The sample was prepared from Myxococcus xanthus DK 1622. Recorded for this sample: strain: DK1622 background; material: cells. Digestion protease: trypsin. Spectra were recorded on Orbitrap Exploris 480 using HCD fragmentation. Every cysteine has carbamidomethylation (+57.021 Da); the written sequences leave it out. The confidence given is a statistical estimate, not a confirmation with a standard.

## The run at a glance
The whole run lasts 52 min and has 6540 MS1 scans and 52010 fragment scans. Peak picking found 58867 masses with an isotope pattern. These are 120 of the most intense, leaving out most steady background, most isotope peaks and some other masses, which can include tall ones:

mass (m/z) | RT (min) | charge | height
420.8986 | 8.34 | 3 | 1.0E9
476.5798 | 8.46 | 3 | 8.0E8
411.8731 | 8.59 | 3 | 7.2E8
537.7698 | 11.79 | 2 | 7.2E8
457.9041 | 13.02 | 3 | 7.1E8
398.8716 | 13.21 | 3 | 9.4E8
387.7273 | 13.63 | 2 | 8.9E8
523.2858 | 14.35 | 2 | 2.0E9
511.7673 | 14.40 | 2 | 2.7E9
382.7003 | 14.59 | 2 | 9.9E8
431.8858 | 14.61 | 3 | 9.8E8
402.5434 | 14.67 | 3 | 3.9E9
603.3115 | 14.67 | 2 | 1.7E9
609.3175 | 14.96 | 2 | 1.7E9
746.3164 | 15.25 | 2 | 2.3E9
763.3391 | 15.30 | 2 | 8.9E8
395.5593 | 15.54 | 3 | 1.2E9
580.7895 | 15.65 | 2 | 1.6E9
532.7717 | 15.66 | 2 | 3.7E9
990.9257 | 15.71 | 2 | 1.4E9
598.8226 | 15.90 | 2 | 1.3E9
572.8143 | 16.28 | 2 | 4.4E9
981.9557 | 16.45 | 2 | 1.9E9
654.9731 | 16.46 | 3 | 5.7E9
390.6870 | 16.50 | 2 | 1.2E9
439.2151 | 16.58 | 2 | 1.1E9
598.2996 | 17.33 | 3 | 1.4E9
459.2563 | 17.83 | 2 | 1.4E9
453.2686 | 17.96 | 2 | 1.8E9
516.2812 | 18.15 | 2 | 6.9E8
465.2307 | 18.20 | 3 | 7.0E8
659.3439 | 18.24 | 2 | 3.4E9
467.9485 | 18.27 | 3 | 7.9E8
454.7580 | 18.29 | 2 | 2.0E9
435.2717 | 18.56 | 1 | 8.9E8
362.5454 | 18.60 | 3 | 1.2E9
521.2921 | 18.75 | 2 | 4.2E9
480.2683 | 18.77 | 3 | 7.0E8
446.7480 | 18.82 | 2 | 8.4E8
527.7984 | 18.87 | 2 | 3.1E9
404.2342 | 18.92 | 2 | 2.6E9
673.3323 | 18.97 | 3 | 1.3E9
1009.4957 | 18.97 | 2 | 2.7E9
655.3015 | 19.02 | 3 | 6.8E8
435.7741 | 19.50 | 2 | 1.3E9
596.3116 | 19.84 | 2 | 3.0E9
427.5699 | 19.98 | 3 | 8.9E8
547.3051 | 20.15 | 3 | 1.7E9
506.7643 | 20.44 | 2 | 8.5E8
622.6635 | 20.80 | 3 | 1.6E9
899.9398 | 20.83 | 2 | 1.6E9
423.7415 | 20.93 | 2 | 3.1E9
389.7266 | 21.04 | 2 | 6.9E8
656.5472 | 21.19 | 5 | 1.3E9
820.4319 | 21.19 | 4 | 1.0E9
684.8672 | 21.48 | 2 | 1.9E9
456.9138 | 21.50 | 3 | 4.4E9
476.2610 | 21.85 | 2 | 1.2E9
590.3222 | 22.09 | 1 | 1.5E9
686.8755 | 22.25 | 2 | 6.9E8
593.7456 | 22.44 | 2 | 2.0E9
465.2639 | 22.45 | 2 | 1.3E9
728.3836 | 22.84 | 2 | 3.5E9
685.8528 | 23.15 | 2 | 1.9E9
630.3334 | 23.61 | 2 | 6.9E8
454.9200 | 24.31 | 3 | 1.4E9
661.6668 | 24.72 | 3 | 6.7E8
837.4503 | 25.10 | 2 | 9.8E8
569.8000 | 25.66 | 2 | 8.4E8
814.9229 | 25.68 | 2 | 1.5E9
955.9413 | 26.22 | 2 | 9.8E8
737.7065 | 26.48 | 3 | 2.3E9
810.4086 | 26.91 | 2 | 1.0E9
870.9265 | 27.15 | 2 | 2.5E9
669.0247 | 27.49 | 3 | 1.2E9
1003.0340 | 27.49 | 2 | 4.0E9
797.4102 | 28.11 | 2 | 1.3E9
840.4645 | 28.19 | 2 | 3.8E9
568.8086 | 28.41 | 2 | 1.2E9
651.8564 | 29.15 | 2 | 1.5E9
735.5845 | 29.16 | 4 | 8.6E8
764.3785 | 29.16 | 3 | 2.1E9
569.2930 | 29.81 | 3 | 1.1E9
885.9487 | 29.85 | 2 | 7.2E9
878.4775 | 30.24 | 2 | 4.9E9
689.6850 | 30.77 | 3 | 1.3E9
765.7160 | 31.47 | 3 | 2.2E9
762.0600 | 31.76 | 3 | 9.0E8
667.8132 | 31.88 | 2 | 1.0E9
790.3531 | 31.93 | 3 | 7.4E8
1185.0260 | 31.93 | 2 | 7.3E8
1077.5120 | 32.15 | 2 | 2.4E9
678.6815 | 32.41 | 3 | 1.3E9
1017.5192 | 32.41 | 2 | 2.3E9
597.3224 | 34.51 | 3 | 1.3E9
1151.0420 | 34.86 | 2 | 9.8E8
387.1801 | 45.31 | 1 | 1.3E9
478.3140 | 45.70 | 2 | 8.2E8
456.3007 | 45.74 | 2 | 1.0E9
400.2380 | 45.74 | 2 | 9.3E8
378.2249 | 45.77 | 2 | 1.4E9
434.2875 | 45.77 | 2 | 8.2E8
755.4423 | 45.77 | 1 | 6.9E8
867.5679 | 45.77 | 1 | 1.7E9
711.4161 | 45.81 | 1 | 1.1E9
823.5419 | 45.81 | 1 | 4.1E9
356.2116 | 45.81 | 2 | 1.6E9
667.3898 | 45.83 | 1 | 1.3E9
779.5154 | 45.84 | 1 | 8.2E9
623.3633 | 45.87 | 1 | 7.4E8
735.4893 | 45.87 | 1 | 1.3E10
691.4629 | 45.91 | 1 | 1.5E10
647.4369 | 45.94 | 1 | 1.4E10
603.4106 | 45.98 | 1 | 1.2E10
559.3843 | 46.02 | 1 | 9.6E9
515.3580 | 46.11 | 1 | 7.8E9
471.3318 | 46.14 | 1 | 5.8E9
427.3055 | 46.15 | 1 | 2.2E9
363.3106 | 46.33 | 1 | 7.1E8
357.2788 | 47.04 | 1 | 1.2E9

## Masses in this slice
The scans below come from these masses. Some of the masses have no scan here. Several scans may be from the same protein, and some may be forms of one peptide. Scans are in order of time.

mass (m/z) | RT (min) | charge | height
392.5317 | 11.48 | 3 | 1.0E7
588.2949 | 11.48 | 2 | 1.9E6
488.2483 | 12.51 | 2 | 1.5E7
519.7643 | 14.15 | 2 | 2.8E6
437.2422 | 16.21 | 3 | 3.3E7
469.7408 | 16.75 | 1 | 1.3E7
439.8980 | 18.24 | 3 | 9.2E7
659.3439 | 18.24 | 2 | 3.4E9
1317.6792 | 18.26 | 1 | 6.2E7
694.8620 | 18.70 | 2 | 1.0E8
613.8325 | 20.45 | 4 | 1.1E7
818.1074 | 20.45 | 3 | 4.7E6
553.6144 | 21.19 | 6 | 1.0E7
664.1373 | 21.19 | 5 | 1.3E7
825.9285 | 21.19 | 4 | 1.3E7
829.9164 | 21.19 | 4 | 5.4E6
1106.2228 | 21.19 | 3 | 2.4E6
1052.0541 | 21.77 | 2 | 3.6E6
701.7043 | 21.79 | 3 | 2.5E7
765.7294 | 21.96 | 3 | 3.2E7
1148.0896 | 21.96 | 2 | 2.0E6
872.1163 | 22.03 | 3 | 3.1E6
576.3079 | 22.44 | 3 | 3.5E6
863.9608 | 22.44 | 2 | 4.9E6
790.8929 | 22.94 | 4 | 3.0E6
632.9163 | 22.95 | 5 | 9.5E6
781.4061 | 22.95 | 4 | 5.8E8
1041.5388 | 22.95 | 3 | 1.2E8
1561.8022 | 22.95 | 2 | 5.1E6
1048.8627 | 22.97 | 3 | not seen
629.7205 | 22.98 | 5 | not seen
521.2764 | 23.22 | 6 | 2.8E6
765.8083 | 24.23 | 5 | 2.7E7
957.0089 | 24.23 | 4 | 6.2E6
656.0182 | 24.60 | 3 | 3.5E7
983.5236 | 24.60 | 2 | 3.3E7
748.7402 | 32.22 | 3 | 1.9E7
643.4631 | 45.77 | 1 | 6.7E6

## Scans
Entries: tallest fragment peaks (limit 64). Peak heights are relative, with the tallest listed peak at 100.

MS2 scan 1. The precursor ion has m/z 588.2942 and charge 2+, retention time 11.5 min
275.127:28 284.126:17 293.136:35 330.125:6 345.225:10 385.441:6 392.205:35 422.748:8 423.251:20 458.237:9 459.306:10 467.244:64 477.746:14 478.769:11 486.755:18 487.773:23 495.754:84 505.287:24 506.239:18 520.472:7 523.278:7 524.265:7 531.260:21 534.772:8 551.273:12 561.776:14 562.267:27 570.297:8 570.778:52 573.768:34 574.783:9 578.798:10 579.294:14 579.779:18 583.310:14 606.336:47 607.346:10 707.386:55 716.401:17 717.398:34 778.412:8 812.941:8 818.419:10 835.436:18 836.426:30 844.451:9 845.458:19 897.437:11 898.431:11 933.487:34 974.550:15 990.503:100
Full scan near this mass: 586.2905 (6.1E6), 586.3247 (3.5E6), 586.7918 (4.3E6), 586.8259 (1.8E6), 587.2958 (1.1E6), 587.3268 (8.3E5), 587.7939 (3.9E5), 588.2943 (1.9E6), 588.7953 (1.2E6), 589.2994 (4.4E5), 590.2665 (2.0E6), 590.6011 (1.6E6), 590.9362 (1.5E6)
Fragment matches:
293.136  y2 +HH
392.205  y3 +V
505.287  y4 +I
606.336  y5 +T
707.386  y6 +T
836.426  y7 +E
933.487  y8 +P
467.244  y8^2
990.503  y9 +G
495.754  y9^2
275.127  y2-H2O
818.419  y7-H2O
458.237  y8-H2O^2
486.755  y9-H2O^2
551.273  y10-NH3^2
579.294  precursor-H2O^2
579.779  precursor-NH3^2
284.126  internal GPE
Candidate: GQGPETTIVHH (prob. 99%)

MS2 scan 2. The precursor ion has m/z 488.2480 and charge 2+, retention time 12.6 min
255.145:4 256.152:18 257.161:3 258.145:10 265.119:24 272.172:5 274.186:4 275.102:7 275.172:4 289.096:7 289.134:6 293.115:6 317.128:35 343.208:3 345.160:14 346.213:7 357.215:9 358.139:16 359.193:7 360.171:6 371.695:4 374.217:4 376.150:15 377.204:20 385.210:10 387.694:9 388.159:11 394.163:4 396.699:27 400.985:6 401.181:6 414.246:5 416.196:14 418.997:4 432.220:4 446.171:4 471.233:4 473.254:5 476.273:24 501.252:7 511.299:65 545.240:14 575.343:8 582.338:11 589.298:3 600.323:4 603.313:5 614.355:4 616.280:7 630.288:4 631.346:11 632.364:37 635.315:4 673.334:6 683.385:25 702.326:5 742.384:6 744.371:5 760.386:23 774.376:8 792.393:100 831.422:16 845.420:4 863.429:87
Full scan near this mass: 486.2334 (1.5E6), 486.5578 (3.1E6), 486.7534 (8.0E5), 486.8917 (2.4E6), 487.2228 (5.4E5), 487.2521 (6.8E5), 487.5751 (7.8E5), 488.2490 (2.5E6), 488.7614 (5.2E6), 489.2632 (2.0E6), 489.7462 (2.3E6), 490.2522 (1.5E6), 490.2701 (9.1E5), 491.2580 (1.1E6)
Fragment matches:
272.172  y2 +PR
343.208  y3 +A
414.246  y4 +A
511.299  y5 +P
256.152  y5^2
582.338  y6 +A
683.385  y7 +T
293.115  b2 +EY
394.163  b3 +T
255.145  y2-NH3
275.102  b2-H2O
376.150  b3-H2O
265.119  a2
Candidate: EYTAPAAPR (prob. 99%)

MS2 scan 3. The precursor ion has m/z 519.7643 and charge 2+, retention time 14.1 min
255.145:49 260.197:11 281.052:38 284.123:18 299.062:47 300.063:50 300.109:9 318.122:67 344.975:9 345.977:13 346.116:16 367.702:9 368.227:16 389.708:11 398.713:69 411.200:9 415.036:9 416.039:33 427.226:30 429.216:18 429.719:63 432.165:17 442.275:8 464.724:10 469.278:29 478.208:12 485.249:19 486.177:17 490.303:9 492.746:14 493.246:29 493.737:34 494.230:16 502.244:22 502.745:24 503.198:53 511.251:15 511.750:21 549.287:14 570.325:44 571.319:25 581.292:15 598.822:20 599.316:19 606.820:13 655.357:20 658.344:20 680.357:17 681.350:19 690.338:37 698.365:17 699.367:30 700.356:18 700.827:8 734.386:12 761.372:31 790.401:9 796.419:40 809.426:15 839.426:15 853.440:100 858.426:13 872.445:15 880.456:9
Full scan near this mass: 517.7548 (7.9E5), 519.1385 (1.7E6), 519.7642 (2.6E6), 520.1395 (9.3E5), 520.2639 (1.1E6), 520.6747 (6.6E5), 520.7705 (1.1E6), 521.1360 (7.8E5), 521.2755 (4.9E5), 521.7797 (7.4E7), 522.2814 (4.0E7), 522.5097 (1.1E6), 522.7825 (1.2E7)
Relative to scan 1, this peptide measures about 137.06 Da lighter. Shifted by that mass: scan 1's y3 to 255.145 (y2 here), y4 to 368.227 (y3 here), y5 to 469.278 (y4 here), y6 to 570.325 (y5 here), y7 to 699.367 (y6 here).
Fragment matches:
255.145  y2 +VH
368.227  y3 +I
469.278  y4 +T
570.325  y5 +T
699.367  y6 +E
796.419  y7 +P
398.713  y7^2
853.440  y8 +G
427.226  y8^2
681.350  y6-H2O
389.708  y7-H2O^2
511.251  precursor-NH3^2
284.123  internal GPE
Candidate: GQGPETTIVH (prob. 99%)

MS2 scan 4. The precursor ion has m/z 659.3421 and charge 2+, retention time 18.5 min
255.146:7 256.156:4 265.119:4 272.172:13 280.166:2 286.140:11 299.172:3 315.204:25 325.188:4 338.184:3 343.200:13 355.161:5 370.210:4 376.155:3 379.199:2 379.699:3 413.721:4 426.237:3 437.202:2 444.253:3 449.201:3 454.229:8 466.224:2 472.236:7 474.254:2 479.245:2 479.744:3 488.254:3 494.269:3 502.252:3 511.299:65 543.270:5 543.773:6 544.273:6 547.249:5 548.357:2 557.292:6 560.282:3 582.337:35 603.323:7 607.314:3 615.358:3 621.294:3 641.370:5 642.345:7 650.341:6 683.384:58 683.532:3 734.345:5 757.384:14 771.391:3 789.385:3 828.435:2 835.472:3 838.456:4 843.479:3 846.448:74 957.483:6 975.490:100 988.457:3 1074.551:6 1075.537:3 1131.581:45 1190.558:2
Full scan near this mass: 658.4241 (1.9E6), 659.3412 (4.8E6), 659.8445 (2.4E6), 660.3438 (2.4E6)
Compared with scan 2, this peptide measures about 342.19 Da heavier. Recurring here: that scan's y2, y5, y6 and y7.
Fragment matches:
272.172  y2 +PR
511.299  y5 +PAA
582.337  y6 +A
683.384  y7 +T
846.448  y8 +Y
488.254  y9^2 +E
1074.551  y10 +V
1131.581  y11 +G
343.200  b4
472.236  b5 +E
255.146  y2-NH3
494.269  y5-NH3
828.435  y8-H2O
479.245  y9-H2O^2
557.292  y11-H2O^2
607.314  y12-NH3^2
325.188  b4-H2O
454.229  b5-H2O
789.385  b8-H2O
315.204  a4
650.341  precursor-H2O^2
265.119  internal YT
286.140  internal GVE
449.201  internal GVEY
Candidate: SVGVEYTAPAAPR (prob. 99%)

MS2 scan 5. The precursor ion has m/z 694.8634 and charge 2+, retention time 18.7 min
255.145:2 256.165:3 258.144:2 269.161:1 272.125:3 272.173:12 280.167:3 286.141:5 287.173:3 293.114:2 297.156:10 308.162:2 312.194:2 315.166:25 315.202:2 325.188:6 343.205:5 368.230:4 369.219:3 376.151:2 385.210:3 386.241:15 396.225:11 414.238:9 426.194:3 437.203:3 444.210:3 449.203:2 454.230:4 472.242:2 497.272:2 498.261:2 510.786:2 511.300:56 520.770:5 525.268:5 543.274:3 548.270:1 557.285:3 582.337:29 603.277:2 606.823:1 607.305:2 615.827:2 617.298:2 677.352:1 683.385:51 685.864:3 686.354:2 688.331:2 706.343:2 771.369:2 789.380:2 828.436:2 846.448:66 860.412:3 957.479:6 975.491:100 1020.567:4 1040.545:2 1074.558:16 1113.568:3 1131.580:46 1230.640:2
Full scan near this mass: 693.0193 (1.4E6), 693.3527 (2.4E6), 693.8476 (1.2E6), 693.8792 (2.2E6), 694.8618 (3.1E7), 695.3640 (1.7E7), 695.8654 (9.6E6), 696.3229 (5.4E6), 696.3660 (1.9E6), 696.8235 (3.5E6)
Compared with scan 4, the neutral mass is about 71.04 Da heavier. The peaks in common include that scan's y2, y5, y6, y7, y8, y10 and y11. Moved by the same mass: that scan's b4 to 414.238 (b5 here), b5 to 543.274 (b6 here).
Fragment matches:
272.173  y2 +PR
343.205  y3 +A
511.300  y5 +PA
582.337  y6 +A
683.385  y7 +T
846.448  y8 +Y
1074.558  y10 +VE
1131.580  y11 +G
1230.640  y12 +V
615.827  y12^2
258.144  b3 +ASV
315.166  b4 +G
414.238  b5 +V
543.274  b6 +E
706.343  b7 +Y
975.491  b10 +TAP
255.145  y2-NH3
828.436  y8-H2O
1113.568  y11-H2O
557.285  y11-H2O^2
606.823  y12-H2O^2
297.156  b4-H2O
396.225  b5-H2O
525.268  b6-H2O
688.331  b7-H2O
789.380  b8-H2O
860.412  b9-H2O
957.479  b10-H2O
287.173  a4
386.241  a5
685.864  precursor-H2O^2
686.354  precursor-NH3^2
256.165  internal VGV
286.141  internal GVE
293.114  internal EY
385.210  internal VGVE
449.203  internal GVEY
Candidate: ASVGVEYTAPAAPR (prob. 99%)

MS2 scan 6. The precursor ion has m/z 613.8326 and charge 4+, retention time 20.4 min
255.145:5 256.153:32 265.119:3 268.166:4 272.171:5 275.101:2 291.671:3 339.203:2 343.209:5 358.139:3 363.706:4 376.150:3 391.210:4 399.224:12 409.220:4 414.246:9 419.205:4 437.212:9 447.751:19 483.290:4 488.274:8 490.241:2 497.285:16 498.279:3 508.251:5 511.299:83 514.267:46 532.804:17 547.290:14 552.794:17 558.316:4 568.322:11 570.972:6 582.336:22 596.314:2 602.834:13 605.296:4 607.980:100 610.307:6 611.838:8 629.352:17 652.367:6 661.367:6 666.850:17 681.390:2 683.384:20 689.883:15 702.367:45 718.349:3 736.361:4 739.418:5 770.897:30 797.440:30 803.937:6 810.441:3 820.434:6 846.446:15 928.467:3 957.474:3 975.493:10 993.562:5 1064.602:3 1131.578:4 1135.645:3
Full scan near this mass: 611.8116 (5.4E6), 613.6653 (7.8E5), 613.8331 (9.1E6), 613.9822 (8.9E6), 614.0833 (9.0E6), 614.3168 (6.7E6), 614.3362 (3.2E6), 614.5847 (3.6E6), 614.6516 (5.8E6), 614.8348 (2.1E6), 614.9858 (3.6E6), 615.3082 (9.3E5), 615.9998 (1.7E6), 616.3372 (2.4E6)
Relative to scan 5, the neutral mass is about 1063.59 Da heavier. Shared peaks include that scan's y2, y3, y5, y6, y7, y8 and y11.
Fragment matches:
272.171  y2 +PR
343.209  y3 +A
414.246  y4 +A
511.299  y5 +P
256.153  y5^2
582.336  y6 +A
291.671  y6^2
683.384  y7 +T
846.446  y8 +Y
975.493  y9 +E
1131.578  y11 +GV
558.316  b5
629.352  b6 +A
363.706  b7^2 +P
797.440  b8 +A
399.224  b8^2
447.751  b9^2 +P
993.562  b10 +V
497.285  b10^2
1064.602  b11 +A
532.804  b11^2
1135.645  b12 +A
568.322  b12^2
611.838  b13^2 +S
661.367  b14^2 +V
689.883  b15^2 +G
739.418  b16^2 +V
803.937  b17^2 +E
255.145  y2-NH3
957.474  y9-H2O
488.274  b10-H2O^2
602.834  b13-H2O^2
652.367  b14-H2O^2
265.119  internal YT
268.166  internal APV
339.203  internal APVA
Candidate: IVHHAAPAPVAASVGVEYTAPAAPR (prob. 99%)

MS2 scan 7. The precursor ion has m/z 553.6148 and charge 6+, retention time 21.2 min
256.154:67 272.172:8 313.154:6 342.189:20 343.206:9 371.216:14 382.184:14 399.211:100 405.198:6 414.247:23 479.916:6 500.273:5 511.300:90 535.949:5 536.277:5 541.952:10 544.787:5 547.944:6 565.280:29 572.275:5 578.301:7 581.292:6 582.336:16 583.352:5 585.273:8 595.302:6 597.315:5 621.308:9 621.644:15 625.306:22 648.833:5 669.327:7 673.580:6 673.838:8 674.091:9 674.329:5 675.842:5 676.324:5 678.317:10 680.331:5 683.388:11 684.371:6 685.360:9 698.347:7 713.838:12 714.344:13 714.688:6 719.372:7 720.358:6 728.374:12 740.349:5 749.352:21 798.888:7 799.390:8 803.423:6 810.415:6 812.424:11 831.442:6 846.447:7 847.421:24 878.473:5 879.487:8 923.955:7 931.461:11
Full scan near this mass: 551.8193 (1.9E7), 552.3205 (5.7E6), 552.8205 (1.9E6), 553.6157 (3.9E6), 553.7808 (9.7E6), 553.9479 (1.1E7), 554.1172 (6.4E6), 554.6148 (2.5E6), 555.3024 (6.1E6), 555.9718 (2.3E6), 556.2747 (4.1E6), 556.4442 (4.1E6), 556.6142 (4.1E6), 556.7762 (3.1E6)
Against scan 6, the neutral mass is about 864.34 Da heavier. Recurring here: that scan's y2, y3, y4, y5, y5^2, y6, y7 and y8.
Fragment matches:
272.172  y2 +PR
343.206  y3 +A
414.247  y4 +A
511.300  y5 +P
256.154  y5^2
582.336  y6 +A
683.388  y7 +T
846.447  y8 +Y
585.273  y11^2 +GVE[+37.9469]
678.317  y13^2 +SV
713.838  y14^2 +A
749.352  y15^2 +A
798.888  y16^2 +V
847.421  y17^2 +P
931.461  y19^2 +PA
342.189  b3 +RGQ
399.211  b4 +G
625.306  b6 +PE
313.154  b6^2
728.374  b14^2
812.424  b16^2 +PA
541.952  b16^3
740.349  y15-H2O^2
382.184  b4-NH3
405.198  b8-H2O^2
648.833  b12-NH3^2
719.372  b14-H2O^2
803.423  b16-H2O^2
371.216  a4
597.315  a6
714.344  y14^2 isotope
799.390  y16^2 isotope
Candidate: RGQGPETTIVHHAAPAPVAASVGVEYTAPAAPR with a calcium ion in place of two protons (+37.947 Da); the site is not settled (prob. 90%)

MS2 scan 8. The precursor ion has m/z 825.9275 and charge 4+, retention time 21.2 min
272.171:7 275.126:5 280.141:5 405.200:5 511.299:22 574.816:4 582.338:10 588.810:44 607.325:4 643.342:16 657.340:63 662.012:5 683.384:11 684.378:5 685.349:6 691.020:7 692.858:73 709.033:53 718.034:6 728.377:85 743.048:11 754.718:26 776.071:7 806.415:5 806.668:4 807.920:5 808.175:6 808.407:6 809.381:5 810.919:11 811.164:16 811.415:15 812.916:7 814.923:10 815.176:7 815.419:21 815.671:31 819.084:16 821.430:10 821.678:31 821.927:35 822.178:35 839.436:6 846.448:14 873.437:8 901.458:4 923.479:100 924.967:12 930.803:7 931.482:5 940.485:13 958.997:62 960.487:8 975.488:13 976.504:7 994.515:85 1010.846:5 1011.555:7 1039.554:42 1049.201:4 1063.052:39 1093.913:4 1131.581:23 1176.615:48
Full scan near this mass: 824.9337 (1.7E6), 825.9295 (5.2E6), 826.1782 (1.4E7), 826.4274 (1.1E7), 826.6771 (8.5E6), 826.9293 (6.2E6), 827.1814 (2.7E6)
Fragment matches: no assignments
Candidate: unknown

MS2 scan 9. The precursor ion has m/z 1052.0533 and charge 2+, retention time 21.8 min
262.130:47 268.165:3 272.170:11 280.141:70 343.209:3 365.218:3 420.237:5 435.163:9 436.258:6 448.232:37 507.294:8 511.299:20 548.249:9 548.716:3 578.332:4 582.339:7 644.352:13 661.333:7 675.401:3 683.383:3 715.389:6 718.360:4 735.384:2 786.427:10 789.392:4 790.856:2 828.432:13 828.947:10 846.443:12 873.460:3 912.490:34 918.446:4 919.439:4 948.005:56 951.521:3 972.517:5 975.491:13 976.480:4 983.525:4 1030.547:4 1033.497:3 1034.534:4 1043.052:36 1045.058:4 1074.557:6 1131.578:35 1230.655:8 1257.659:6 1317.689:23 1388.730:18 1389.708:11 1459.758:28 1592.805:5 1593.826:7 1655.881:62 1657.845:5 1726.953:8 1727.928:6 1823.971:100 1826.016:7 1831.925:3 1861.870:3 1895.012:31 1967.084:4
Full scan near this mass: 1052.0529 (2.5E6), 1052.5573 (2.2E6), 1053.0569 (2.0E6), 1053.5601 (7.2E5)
Compared with scan 6, the neutral mass is about 349.21 Da lighter. Shared peaks include that scan's y2, y3, y5, y6, y7, y8, y9 and y11. Moved by the same mass: scan 6's b6 to 280.141 (b3 here), b8 to 448.232 (b5 here), b10 to 644.352 (b7 here), b11 to 715.389 (b8 here), b12 to 786.427 (b9 here).
Fragment matches:
272.170  y2 +PR
343.209  y3 +A
511.299  y5 +PA
582.339  y6 +A
683.383  y7 +T
846.443  y8 +Y
975.491  y9 +E
1074.557  y10 +V
1131.578  y11 +G
1230.655  y12 +V
1317.689  y13 +S
1388.730  y14 +A
1459.758  y15 +A
1655.881  y17 +PV
828.432  y17^2
1823.971  y19 +PA
912.490  y19^2
1895.012  y20 +A
948.005  y20^2
983.525  y21^2 +A
280.141  b3 +HAA
448.232  b5 +PA
644.352  b7 +PV
715.389  b8 +A
786.427  b9 +A
873.460  b10 +S
972.517  b11 +V
1257.659  b14 +GVE
1592.805  b17 +YTA
1831.925  b20 +PAA
262.130  b3-H2O
420.237  a5
1043.052  precursor-H2O^2
268.165  internal APV
365.218  internal PAPV
436.258  internal PAPVA
507.294  internal PAPVAA
Candidate: HAAPAPVAASVGVEYTAPAAPR (prob. 99%)

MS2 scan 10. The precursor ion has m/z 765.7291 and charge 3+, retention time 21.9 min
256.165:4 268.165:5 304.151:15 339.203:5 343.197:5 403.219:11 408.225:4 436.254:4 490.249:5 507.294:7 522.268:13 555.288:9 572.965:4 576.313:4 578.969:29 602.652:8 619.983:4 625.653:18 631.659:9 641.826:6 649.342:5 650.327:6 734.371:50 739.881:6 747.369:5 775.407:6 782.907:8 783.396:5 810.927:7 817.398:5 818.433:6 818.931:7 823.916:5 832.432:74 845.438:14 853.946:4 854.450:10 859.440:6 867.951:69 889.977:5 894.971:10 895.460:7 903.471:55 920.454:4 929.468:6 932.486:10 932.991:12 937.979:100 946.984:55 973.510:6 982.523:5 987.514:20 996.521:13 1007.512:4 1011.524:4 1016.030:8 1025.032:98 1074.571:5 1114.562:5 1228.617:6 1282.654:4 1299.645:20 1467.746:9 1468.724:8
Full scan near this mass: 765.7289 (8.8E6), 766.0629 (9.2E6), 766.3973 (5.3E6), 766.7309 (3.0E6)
Fragment matches:
304.151  y3 +GVE
403.219  y4 +V
490.249  y5 +S
1228.617  b12
1299.645  b13 +A
650.327  b13^2
1467.746  b15 +PA
734.371  b15^2
832.432  b17^2 +PV
867.951  b18^2 +A
903.471  b19^2 +A
946.984  b20^2 +S
1025.032  b22^2 +VG
1074.571  b23^2 +V
823.916  b17-NH3^2
859.440  b18-NH3^2
937.979  b20-H2O^2
987.514  b21-H2O^2
1016.030  b22-H2O^2
256.165  internal VGV
268.165  internal APV
339.203  internal APVA
343.197  internal SVGV
436.254  internal PAPVA
507.294  internal PAPVAA
Candidate: GQGPETTIVHHAAPAPVAASVGVE (prob. 90%)

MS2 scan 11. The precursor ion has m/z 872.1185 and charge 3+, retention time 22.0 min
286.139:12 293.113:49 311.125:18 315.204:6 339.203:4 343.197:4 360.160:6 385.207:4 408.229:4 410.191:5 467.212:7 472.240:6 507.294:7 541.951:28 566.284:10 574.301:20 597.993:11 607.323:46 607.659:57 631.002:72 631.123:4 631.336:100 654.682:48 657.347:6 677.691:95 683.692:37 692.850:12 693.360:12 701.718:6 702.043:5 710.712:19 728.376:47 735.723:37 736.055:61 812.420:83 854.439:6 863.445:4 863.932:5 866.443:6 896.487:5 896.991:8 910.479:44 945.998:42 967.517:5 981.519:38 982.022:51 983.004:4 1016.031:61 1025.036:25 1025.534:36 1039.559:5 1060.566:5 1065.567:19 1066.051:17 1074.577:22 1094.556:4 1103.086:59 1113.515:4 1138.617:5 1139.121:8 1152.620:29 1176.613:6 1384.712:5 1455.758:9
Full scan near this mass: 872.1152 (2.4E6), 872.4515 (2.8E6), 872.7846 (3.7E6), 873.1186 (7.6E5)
Fragment matches:
311.125  y2 +EY
410.191  y3 +V
467.212  y4 +G
566.284  y5 +V
1039.559  b10
1176.613  b11 +H
657.347  b12^2 +H
1384.712  b13 +A
692.850  b13^2
1455.758  b14 +A
728.376  b14^2
812.420  b16^2 +PA
910.479  b18^2 +PV
945.998  b19^2 +A
981.519  b20^2 +A
1025.036  b21^2 +S
1074.577  b22^2 +V
1103.086  b23^2 +G
1152.620  b24^2 +V
293.113  y2-H2O
1016.031  b21-H2O^2
1065.567  b22-H2O^2
1066.051  b22-NH3^2
1094.556  b23-NH3^2
866.443  precursor-NH3^3
286.139  internal GVE
339.203  internal APVA
343.197  internal SVGV
385.207  internal VGVE
507.294  internal PAPVAA
982.022  b20^2 isotope
1025.534  b21^2 isotope
Candidate: RGQGPETTIVHHAAPAPVAASVGVEY (prob. 99%)

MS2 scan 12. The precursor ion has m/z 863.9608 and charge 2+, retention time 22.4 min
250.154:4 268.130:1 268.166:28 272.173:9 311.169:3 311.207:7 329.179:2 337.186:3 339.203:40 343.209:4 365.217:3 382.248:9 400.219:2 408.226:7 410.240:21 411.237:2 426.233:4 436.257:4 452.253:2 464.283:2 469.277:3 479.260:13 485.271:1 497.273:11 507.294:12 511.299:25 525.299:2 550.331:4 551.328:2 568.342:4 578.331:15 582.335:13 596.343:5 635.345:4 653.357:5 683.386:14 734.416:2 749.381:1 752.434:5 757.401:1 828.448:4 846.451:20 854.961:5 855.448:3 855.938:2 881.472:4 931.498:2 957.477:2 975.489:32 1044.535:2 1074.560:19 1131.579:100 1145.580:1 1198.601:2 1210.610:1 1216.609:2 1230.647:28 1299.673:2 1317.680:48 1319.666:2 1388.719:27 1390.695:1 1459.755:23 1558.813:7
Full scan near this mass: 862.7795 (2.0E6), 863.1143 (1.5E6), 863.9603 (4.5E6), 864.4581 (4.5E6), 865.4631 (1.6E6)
Relative to scan 5, this peptide measures about 338.19 Da heavier. Recurring here: scan 5's y3, y5, y6, y7, y8, y10, y11 and y12. Shifted by that mass: scan 5's b3 to 596.343 (b7 here), b4 to 653.357 (b8 here), b5 to 752.434 (b9 here), b6 to 881.472 (b10 here), b7 to 1044.535 (b11 here).
Fragment matches:
272.173  y2 +PR
343.209  y3 +A
511.299  y5 +PA
582.335  y6 +A
683.386  y7 +T
846.451  y8 +Y
975.489  y9 +E
1074.560  y10 +V
1131.579  y11 +G
1230.647  y12 +V
1317.680  y13 +S
1388.719  y14 +A
1459.755  y15 +A
1558.813  y16 +V
828.448  y17^2 +P
268.166  b3 +APV
339.203  b4 +A
410.240  b5 +A
497.273  b6 +S
596.343  b7 +V
653.357  b8 +G
752.434  b9 +V
881.472  b10 +E
1044.535  b11 +Y
1145.580  b12 +T
957.477  y9-H2O
1299.673  y13-H2O
250.154  b3-H2O
479.260  b6-H2O
578.331  b7-H2O
635.345  b8-H2O
734.416  b9-H2O
1198.601  b13-H2O
311.207  a4
382.248  a5
469.277  a6
568.342  a7
854.961  precursor-H2O^2
855.448  precursor-NH3^2
311.169  internal APAA
337.186  internal PAAP
426.233  internal PVAAS
Candidate: APVAASVGVEYTAPAAPR (prob. 99%)

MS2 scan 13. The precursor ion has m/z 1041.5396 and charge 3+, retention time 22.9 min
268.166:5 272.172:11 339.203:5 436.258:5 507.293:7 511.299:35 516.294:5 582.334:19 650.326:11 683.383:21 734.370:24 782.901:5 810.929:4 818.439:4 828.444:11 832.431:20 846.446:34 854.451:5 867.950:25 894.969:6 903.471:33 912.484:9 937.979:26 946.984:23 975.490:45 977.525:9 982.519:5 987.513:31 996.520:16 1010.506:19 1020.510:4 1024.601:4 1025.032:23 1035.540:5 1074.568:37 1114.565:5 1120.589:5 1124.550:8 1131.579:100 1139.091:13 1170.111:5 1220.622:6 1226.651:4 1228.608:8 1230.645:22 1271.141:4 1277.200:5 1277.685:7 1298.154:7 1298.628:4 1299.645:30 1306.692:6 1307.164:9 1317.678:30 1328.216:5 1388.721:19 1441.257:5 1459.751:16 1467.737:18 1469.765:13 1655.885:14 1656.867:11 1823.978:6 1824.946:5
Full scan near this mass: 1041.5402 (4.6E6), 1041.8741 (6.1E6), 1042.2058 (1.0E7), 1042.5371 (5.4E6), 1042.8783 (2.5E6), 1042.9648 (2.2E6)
Against scan 6, the neutral mass is about 670.30 Da heavier. Shared peaks include that scan's y2, y5, y6, y7, y8, y9 and y11. Shifted by that mass, divided by the ion's charge: that scan's b5 to 1228.608 (b12 here), b6 to 1299.645 (b13 here), b8 to 1467.737 (b15 here), b8^2 to 734.370 (b15^2 here), b9^2 to 782.901 (b16^2 here).
Fragment matches:
272.172  y2 +PR
511.299  y5 +PAA
582.334  y6 +A
683.383  y7 +T
846.446  y8 +Y
975.490  y9 +E
1074.568  y10 +V
1131.579  y11 +G
1230.645  y12 +V
1317.678  y13 +S
1388.721  y14 +A
1459.751  y15 +A
1655.885  y17 +PV
828.444  y17^2
1823.978  y19 +PA
912.484  y19^2
1120.589  y23^2
1170.111  y24^2 +V
1226.651  y25^2 +I
1020.510  b10
1228.608  b12 +HA
1299.645  b13 +A
650.326  b13^2
1467.737  b15 +PA
734.370  b15^2
782.901  b16^2 +P
832.431  b17^2 +V
867.950  b18^2 +A
903.471  b19^2 +A
946.984  b20^2 +S
996.520  b21^2 +V
1025.032  b22^2 +G
1139.091  b24^2 +VE
1220.622  b25^2 +Y
1271.141  b26^2 +T
1114.565  y11-NH3
937.979  b20-H2O^2
987.513  b21-H2O^2
1298.154  b27-NH3^2
1035.540  precursor-H2O^3
268.166  internal APV
339.203  internal APVA
436.258  internal PAPVA
507.293  internal PAPVAA
Candidate: GQGPETTIVHHAAPAPVAASVGVEYTAPAAPR (prob. 99%)

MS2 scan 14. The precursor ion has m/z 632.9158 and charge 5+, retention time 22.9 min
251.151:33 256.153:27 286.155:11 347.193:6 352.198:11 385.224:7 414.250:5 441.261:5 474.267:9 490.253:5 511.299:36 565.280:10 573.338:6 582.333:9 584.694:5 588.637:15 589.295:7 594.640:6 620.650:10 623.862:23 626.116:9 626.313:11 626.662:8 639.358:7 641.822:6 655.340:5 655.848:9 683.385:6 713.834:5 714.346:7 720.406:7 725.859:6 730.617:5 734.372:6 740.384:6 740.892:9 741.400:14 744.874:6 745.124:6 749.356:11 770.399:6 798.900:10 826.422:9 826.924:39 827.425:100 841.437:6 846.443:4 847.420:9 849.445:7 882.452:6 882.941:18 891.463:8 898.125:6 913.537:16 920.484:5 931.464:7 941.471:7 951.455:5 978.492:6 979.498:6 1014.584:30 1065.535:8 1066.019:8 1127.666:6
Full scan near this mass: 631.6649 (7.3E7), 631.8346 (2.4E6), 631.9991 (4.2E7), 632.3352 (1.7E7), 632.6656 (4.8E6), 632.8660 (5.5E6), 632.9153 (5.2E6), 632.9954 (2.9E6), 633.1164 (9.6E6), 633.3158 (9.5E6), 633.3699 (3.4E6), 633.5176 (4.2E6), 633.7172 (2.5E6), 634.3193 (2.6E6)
Fragment matches:
414.250  y4
511.299  y5 +P
256.153  y5^2
582.333  y6 +A
683.385  y7 +T
846.443  y8 +Y
713.834  y14^2
749.356  y15^2 +A
798.900  y16^2 +V
847.420  y17^2 +P
882.941  y18^2 +A
931.464  y19^2 +P
714.346  y22^3 +HAA
898.125  y27^3
734.372  b15^2
641.822  b13-NH3^2
725.859  b15-NH3^2
Candidate: GQGPETTIVHHAAPAPVAASVGVEYTAPAAPR with a calcium ion in place of two protons (+37.947 Da); the site is not settled (prob. 40%); or none of these (prob. 60%)

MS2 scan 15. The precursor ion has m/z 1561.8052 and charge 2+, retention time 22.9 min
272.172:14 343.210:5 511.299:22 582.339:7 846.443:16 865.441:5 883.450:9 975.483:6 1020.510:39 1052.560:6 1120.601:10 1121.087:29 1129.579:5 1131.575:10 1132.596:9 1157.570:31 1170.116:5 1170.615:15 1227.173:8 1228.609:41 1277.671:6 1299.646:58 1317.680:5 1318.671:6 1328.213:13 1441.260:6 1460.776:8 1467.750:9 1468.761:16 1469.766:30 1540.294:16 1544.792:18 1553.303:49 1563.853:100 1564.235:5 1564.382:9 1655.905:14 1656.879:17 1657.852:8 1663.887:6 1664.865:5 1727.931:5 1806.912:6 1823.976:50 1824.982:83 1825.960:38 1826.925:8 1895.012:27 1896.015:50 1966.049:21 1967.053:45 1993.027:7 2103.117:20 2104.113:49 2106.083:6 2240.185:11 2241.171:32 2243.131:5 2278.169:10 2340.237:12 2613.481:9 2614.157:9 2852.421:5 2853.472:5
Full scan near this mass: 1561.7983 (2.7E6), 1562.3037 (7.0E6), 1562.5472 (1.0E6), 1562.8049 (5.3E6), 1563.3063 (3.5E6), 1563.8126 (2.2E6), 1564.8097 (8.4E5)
Same neutral mass as scan 13, in a different charge state and at about the same time. The peaks in common include that scan's y8, y9, y11, y13, y17, y19, y23^2 and y24^2.
Fragment matches:
272.172  y2 +PR
343.210  y3 +A
511.299  y5 +PA
582.339  y6 +A
846.443  y8 +YT
975.483  y9 +E
1131.575  y11 +GV
1317.680  y13 +SV
1655.905  y17
1823.976  y19 +PA
1895.012  y20 +A
1966.049  y21 +A
2103.117  y22 +H
2240.185  y23 +H
1120.601  y23^2
1170.116  y24^2 +V
883.450  b9
1020.510  b10 +H
1157.570  b11 +H
1228.609  b12 +A
1299.646  b13 +A
1467.750  b15 +PA
1663.887  b17 +PV
1806.912  y19-NH3
1460.776  y30-NH3^2
865.441  b9-H2O
1129.579  a11
1553.303  precursor-NH3^2
1468.761  b15 isotope
1824.982  y19 isotope
1896.015  y20 isotope
1967.053  y21 isotope
2104.113  y22 isotope
Candidate: GQGPETTIVHHAAPAPVAASVGVEYTAPAAPR (prob. 99%)

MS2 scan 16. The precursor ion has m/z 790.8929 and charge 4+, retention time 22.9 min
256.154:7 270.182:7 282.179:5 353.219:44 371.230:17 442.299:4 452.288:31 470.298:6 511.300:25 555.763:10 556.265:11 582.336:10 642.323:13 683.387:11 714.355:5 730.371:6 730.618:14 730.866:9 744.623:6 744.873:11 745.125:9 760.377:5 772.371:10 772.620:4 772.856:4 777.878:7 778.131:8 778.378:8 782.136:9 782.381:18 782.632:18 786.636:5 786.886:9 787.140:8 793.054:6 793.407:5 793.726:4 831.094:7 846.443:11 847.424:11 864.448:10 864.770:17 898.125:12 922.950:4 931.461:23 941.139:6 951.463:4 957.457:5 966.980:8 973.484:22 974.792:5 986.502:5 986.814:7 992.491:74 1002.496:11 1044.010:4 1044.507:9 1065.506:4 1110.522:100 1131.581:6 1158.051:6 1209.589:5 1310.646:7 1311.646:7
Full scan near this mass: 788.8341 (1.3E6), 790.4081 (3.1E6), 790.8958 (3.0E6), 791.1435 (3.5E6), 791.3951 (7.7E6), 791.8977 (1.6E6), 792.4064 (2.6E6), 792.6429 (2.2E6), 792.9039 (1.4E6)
Fragment matches: no assignments
Candidate: unassigned

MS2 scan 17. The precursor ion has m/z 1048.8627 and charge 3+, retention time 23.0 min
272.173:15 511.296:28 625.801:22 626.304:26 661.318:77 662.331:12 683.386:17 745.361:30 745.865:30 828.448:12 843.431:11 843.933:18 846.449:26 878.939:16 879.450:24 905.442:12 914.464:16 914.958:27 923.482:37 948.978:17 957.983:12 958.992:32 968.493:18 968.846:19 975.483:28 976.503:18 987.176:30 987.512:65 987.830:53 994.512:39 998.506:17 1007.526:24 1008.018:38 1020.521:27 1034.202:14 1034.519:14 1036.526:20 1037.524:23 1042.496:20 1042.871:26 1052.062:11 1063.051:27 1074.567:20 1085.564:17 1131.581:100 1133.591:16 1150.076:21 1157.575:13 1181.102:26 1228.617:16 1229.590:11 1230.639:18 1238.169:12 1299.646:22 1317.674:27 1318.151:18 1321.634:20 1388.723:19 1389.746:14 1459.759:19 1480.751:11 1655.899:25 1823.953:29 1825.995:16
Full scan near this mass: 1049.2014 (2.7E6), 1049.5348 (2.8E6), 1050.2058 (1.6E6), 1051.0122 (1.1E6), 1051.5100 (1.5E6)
Fragment matches: no assignments
Candidate: unidentified

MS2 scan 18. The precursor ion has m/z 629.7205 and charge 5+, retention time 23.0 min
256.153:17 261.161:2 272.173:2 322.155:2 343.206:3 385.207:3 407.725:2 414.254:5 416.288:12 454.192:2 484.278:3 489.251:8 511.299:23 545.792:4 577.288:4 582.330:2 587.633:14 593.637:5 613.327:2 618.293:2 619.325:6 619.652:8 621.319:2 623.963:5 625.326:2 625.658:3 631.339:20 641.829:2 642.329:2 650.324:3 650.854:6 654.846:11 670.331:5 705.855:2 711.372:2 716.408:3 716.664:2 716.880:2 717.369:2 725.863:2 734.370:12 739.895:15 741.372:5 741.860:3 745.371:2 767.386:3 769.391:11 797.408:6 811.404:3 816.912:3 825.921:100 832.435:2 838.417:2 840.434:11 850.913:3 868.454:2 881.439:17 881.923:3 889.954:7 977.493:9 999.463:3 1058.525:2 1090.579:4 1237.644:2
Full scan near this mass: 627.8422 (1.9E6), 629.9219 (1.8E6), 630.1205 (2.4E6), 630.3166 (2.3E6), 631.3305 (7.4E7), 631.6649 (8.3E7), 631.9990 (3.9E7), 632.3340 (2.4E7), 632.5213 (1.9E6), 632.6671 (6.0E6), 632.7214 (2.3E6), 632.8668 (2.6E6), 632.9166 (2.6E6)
Fragment matches:
272.173  y2 +PR
343.206  y3 +A
414.254  y4 +A
511.299  y5 +P
256.153  y5^2
582.330  y6 +A
577.288  y11^2
670.331  y13^2 +SV
705.855  y14^2 +A
741.372  y15^2 +A
1237.644  y25^2
650.324  b13^2
734.370  b15^2 +PA
832.435  b17^2 +PV
618.293  y12-NH3^2
322.155  b4-H2O
725.863  b15-NH3^2
Candidate: GQGPETTIVHHAAPAPVAASVGVEYTAPAAPR with a sodium ion in place of a proton (+21.982 Da); the site is not settled (prob. 40%); or none of these (prob. 60%)

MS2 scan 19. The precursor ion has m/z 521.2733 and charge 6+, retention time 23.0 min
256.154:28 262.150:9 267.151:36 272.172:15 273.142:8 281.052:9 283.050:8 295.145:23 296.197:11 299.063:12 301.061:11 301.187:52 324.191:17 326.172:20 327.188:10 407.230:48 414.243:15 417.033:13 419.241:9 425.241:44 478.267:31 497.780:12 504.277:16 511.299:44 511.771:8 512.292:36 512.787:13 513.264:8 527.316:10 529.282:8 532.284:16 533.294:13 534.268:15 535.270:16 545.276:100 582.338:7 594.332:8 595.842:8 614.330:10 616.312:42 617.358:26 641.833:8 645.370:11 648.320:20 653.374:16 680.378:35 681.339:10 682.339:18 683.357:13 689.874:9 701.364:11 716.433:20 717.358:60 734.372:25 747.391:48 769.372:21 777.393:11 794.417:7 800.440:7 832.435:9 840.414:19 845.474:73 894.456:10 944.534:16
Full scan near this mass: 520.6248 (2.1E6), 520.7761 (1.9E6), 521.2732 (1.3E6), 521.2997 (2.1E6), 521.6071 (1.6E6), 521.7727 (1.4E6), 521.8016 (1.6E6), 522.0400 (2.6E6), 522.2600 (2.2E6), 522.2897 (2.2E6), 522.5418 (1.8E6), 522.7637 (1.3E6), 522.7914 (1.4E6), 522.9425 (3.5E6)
Same neutral mass as scan 15, in a different charge state and at about the same time. Recurring here: scan 15's y2, y5 and y6.
Fragment matches:
272.172  y2 +PR
414.243  y4 +AA
511.299  y5 +P
256.154  y5^2
582.338  y6 +A
747.391  y23^3
511.771  y31^6
734.372  b15^2
832.435  b17^2 +PV
894.456  b19-H2O^2
Candidate: GQGPETTIVHHAAPAPVAASVGVEYTAPAAPR (prob. 60%); or none of these (prob. 40%)

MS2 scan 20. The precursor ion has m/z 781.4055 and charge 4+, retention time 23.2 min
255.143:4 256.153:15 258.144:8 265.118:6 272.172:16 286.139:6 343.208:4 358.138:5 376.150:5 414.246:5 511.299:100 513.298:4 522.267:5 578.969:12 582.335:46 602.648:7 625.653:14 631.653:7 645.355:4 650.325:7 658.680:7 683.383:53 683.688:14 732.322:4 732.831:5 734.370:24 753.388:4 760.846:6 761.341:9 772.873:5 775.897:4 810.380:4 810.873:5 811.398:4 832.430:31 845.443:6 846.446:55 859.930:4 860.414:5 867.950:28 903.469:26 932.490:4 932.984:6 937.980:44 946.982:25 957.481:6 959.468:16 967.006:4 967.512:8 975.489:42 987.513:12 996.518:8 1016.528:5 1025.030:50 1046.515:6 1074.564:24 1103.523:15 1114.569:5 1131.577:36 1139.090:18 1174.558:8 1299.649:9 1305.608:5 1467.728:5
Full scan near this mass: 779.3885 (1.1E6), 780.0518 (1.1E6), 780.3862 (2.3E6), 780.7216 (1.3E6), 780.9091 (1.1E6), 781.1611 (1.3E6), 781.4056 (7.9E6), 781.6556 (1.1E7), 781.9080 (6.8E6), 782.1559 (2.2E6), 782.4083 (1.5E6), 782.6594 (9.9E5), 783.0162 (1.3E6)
Same neutral mass as scan 15, in a different charge state and at about the same time. Recurring here: that scan's b15, y2, y3, y5, y6, y8, y9 and y11.
Fragment matches:
272.172  y2 +PR
343.208  y3 +A
414.246  y4 +A
511.299  y5 +P
256.153  y5^2
582.335  y6 +A
683.383  y7 +T
846.446  y8 +Y
975.489  y9 +E
1074.564  y10 +V
1131.577  y11 +G
1299.649  b13
650.325  b13^2
1467.728  b15 +PA
734.370  b15^2
522.267  b16^3 +P
832.430  b17^2 +V
867.950  b18^2 +A
578.969  b18^3
903.469  b19^2 +A
602.648  b19^3
946.982  b20^2 +S
631.653  b20^3
996.518  b21^2 +V
1025.030  b22^2 +G
683.688  b22^3
1139.090  b24^2 +VE
255.143  y2-NH3
957.481  y9-H2O
937.980  b20-H2O^2
987.513  b21-H2O^2
258.144  internal ASV
265.118  internal YT
286.139  internal GVE
Candidate: GQGPETTIVHHAAPAPVAASVGVEYTAPAAPR (prob. 99%)

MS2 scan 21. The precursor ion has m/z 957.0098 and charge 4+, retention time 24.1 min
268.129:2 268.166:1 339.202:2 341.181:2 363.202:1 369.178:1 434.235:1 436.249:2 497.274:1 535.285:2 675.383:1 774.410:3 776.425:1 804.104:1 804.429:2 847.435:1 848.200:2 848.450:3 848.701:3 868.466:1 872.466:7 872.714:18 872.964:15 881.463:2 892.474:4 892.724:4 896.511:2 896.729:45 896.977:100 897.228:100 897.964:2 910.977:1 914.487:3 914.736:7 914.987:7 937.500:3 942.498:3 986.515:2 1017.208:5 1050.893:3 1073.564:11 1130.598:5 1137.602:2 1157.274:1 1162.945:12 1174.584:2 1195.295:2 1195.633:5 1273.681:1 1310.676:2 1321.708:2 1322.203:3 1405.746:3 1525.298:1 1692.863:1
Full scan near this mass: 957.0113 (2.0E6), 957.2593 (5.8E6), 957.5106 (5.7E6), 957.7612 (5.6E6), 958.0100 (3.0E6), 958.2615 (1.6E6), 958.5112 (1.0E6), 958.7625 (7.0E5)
Fragment matches:
986.515  y8
1174.584  y10 +TS
1273.681  y11 +V
1692.863  y15
910.977  y16^2 +K
1073.564  y19^2 +PVE
1137.602  y20^2 +K
1321.708  y24^2
881.463  y24^3
1405.746  y26^2 +PA
937.500  y26^3
1525.298  y29^2 +PAA
1017.208  y29^3
1050.893  y30^3 +T
1130.598  y33^3 +PAA
1162.945  y34^3 +P
1195.295  y35^3 +P
896.729  y35^4
914.487  y36^4 +A
339.202  b4
436.249  b5 +P
675.383  b8 +PAA
776.425  b9 +T
896.977  y35^4 isotope
897.228  y35^4 2nd isotope
914.736  y36^4 isotope
914.987  y36^4 2nd isotope
1195.633  y35^3 isotope
1322.203  y24^2 isotope
Candidate: VAAPPPAATPAAPAPAAEKPVEKPGHQVTSPFVGTFYR (prob. 90%)

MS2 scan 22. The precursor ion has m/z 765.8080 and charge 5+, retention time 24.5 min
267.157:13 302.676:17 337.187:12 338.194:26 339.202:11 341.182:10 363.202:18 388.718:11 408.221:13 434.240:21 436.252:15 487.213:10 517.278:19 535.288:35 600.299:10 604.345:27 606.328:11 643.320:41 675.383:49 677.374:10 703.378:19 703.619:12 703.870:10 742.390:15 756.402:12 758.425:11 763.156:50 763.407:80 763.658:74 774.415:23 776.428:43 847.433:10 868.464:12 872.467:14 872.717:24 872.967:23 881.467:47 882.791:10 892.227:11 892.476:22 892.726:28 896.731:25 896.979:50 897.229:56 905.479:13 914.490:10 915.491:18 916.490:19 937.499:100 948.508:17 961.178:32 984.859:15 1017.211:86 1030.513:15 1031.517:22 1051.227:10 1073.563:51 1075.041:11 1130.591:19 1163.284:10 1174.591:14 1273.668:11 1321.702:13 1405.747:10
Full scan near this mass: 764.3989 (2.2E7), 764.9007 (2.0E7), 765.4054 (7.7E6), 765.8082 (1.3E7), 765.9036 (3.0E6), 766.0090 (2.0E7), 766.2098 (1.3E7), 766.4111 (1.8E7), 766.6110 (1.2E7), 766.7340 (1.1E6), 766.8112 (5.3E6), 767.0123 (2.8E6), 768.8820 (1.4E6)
Same neutral mass as scan 21, at another charge and at about the same time. The peaks in common include that scan's y11, y19^2, y24^2, y24^3, y26^2, y26^3, y29^3 and y33^3.
Fragment matches:
643.320  y5
742.390  y6 +V
1174.591  y10
1273.668  y11 +V
1073.563  y19^2
1321.702  y24^2
881.467  y24^3
1405.747  y26^2 +PA
937.499  y26^3
961.178  y27^3 +A
984.859  y28^3 +A
1017.211  y29^3 +P
1130.591  y33^3
339.202  b4
436.252  b5 +P
604.345  b7 +PA
675.383  b8 +A
776.428  b9 +T
1163.284  b36^3
758.425  b9-H2O
337.187  internal AAPP
341.182  internal PAAT
363.202  internal APPP
434.240  internal PPPAA
535.288  internal PPPAAT
Candidate: VAAPPPAATPAAPAPAAEKPVEKPGHQVTSPFVGTFYR (prob. 90%)

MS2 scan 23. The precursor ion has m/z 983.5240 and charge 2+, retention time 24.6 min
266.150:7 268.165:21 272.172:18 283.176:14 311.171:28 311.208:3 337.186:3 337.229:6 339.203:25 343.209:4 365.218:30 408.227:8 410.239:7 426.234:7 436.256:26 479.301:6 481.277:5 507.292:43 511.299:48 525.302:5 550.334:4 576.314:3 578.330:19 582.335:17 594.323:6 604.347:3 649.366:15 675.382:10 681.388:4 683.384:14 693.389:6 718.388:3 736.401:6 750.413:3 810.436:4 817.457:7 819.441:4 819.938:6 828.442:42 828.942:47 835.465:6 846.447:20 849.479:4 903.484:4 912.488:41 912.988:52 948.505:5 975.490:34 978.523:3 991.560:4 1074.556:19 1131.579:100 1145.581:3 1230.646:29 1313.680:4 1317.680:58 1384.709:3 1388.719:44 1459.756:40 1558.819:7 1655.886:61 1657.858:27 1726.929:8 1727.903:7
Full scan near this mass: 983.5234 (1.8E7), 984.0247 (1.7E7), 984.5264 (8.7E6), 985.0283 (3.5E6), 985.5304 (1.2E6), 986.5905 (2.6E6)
Compared with scan 9, the neutral mass is about 137.06 Da lighter. Recurring here: scan 9's y11, y12, y13, y14, y15, y17, y17^2 and y19^2. Moved by the same mass: scan 9's b5 to 311.171 (b4 here), b7 to 507.292 (b6 here), b8 to 578.330 (b7 here), b9 to 649.366 (b8 here), b10 to 736.401 (b9 here).
Fragment matches:
272.172  y2 +PR
343.209  y3 +A
511.299  y5 +PA
582.335  y6 +A
683.384  y7 +T
846.447  y8 +Y
975.490  y9 +E
1074.556  y10 +V
1131.579  y11 +G
1230.646  y12 +V
1317.680  y13 +S
1388.719  y14 +A
1459.756  y15 +A
1558.819  y16 +V
1655.886  y17 +P
828.442  y17^2
912.488  y19^2 +PA
311.171  b4
408.227  b5 +P
507.292  b6 +V
578.330  b7 +A
649.366  b8 +A
736.401  b9 +S
835.465  b10 +V
991.560  b12 +GV
1384.709  b15 +EYT
819.441  y17-H2O^2
903.484  y19-H2O^2
718.388  b9-H2O
817.457  b10-H2O
283.176  a4
479.301  a6
550.334  a7
266.150  internal PAP
268.165  internal APV
337.186  internal APAP
339.203  internal APVA
365.218  internal PAPV
426.234  internal PVAAS
436.256  internal PAPVA
525.302  internal PVAASV
819.938  y17-H2O^2 isotope
828.942  y17^2 isotope
912.988  y19^2 isotope
Candidate: AAPAPVAASVGVEYTAPAAPR (prob. 99%)

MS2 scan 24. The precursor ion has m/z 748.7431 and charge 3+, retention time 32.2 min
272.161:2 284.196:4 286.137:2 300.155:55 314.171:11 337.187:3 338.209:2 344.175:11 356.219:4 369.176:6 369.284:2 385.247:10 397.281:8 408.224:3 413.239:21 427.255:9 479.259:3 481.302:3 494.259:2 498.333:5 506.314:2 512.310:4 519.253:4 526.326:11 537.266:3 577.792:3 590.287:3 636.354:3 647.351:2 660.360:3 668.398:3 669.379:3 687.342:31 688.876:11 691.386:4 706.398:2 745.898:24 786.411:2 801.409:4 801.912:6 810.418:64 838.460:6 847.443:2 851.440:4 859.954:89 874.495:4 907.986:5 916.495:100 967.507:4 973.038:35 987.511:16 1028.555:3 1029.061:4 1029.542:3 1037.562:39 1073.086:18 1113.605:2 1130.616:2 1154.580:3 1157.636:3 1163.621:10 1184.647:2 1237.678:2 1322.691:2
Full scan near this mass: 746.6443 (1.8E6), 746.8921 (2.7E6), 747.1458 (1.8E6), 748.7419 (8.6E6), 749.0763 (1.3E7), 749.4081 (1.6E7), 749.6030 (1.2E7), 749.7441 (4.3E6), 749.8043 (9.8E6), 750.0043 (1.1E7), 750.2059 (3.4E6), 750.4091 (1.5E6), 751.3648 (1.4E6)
Fragment matches:
506.314  y4
691.386  y6 +GQ
838.460  y7 +F
967.507  y8 +E
1163.621  y10 +PV
660.360  y11^2 +R
688.876  y12^2 +G
745.898  y13^2 +N
810.418  y14^2 +E
859.954  y15^2 +V
916.495  y16^2 +L
973.038  y17^2 +I
1037.562  y18^2 +E
1073.086  y19^2 +A
300.155  b3 +VAE
413.239  b4 +I
526.326  b5 +L
801.409  y14-H2O^2
801.912  y14-NH3^2
907.986  y16-NH3^2
1028.555  y18-H2O^2
272.161  a3
385.247  a4
498.333  a5
314.171  internal AEI
338.209  internal EIL-H2O
356.219  internal EIL
427.255  internal AEIL
1029.061  y18-H2O^2 isotope
Candidate: VAEILVENGRPVEFGQALFR (prob. 99%)

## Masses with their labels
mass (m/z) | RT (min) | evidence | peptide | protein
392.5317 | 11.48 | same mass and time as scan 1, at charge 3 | GQGPETTIVHH | accB
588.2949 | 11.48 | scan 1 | GQGPETTIVHH | accB
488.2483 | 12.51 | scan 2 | EYTAPAAPR | accB
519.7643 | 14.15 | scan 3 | GQGPETTIVH | accB
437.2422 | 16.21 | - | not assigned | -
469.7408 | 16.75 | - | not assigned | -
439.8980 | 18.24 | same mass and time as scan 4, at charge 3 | SVGVEYTAPAAPR | accB
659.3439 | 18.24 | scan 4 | SVGVEYTAPAAPR | accB
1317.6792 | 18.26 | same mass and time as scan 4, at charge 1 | SVGVEYTAPAAPR | accB
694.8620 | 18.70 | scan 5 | ASVGVEYTAPAAPR | accB
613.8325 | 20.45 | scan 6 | IVHHAAPAPVAASVGVEYTAPAAPR | accB
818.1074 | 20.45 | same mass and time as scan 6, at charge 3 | IVHHAAPAPVAASVGVEYTAPAAPR | accB
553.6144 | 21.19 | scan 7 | RGQGPETTIVHHAAPAPVAASVGVEYTAPAAPR with a calcium ion in place of two protons (+37.947 Da) (unlocalised) | accB
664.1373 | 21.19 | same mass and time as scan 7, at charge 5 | RGQGPETTIVHHAAPAPVAASVGVEYTAPAAPR with a calcium ion in place of two protons (+37.947 Da); the site is not settled | accB
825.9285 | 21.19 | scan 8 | not assigned | -
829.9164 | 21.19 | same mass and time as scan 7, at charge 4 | RGQGPETTIVHHAAPAPVAASVGVEYTAPAAPR with a calcium ion in place of two protons (+37.947 Da) (unlocalised) | accB
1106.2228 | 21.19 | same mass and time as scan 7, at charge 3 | RGQGPETTIVHHAAPAPVAASVGVEYTAPAAPR plus a calcium ion in place of two protons (+37.947 Da), site not determined | accB
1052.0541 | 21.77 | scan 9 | HAAPAPVAASVGVEYTAPAAPR | accB
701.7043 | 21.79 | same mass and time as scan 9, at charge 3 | HAAPAPVAASVGVEYTAPAAPR | accB
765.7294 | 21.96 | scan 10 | GQGPETTIVHHAAPAPVAASVGVE | accB
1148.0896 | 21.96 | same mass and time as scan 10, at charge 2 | GQGPETTIVHHAAPAPVAASVGVE | accB
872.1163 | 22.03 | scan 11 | RGQGPETTIVHHAAPAPVAASVGVEY | accB
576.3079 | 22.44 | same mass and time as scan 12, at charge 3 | APVAASVGVEYTAPAAPR | accB
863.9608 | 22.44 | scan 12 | APVAASVGVEYTAPAAPR | accB
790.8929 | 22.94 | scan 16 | not assigned | -
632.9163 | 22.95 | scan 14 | GQGPETTIVHHAAPAPVAASVGVEYTAPAAPR and a calcium ion in place of two protons (+37.947 Da), position not fixed by the fragments (only a guess) | accB, if the peptide is right
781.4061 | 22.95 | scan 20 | GQGPETTIVHHAAPAPVAASVGVEYTAPAAPR | accB
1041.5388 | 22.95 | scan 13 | GQGPETTIVHHAAPAPVAASVGVEYTAPAAPR | accB
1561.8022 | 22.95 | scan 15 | GQGPETTIVHHAAPAPVAASVGVEYTAPAAPR | accB
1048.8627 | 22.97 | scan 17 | not assigned | -
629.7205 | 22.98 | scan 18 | GQGPETTIVHHAAPAPVAASVGVEYTAPAAPR + a sodium ion in place of a proton (+21.982 Da) (site open) (only a guess) | accB, if the peptide is right
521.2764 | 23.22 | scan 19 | GQGPETTIVHHAAPAPVAASVGVEYTAPAAPR (uncertain) | accB, if the peptide is right
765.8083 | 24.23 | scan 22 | VAAPPPAATPAAPAPAAEKPVEKPGHQVTSPFVGTFYR | accB
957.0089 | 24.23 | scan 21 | VAAPPPAATPAAPAPAAEKPVEKPGHQVTSPFVGTFYR | accB
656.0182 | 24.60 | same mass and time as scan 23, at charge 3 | AAPAPVAASVGVEYTAPAAPR | accB
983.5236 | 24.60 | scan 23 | AAPAPVAASVGVEYTAPAAPR | accB
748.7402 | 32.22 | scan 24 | VAEILVENGRPVEFGQALFR | accB
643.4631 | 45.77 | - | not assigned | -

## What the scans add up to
- Scans 1, 2, 3, 4, 5, 6, 7, 9, 10, 11, 12, 13, 15, 20, 21, 22, 23 and 24: 15 peptides of Biotin carboxyl carrier protein of acetyl-CoA carboxylase (accB, Q1D0B8). These scans cover residues 64-134 and 176-195 of its 199 residues. Scans 14, 18 and 19 may belong here too.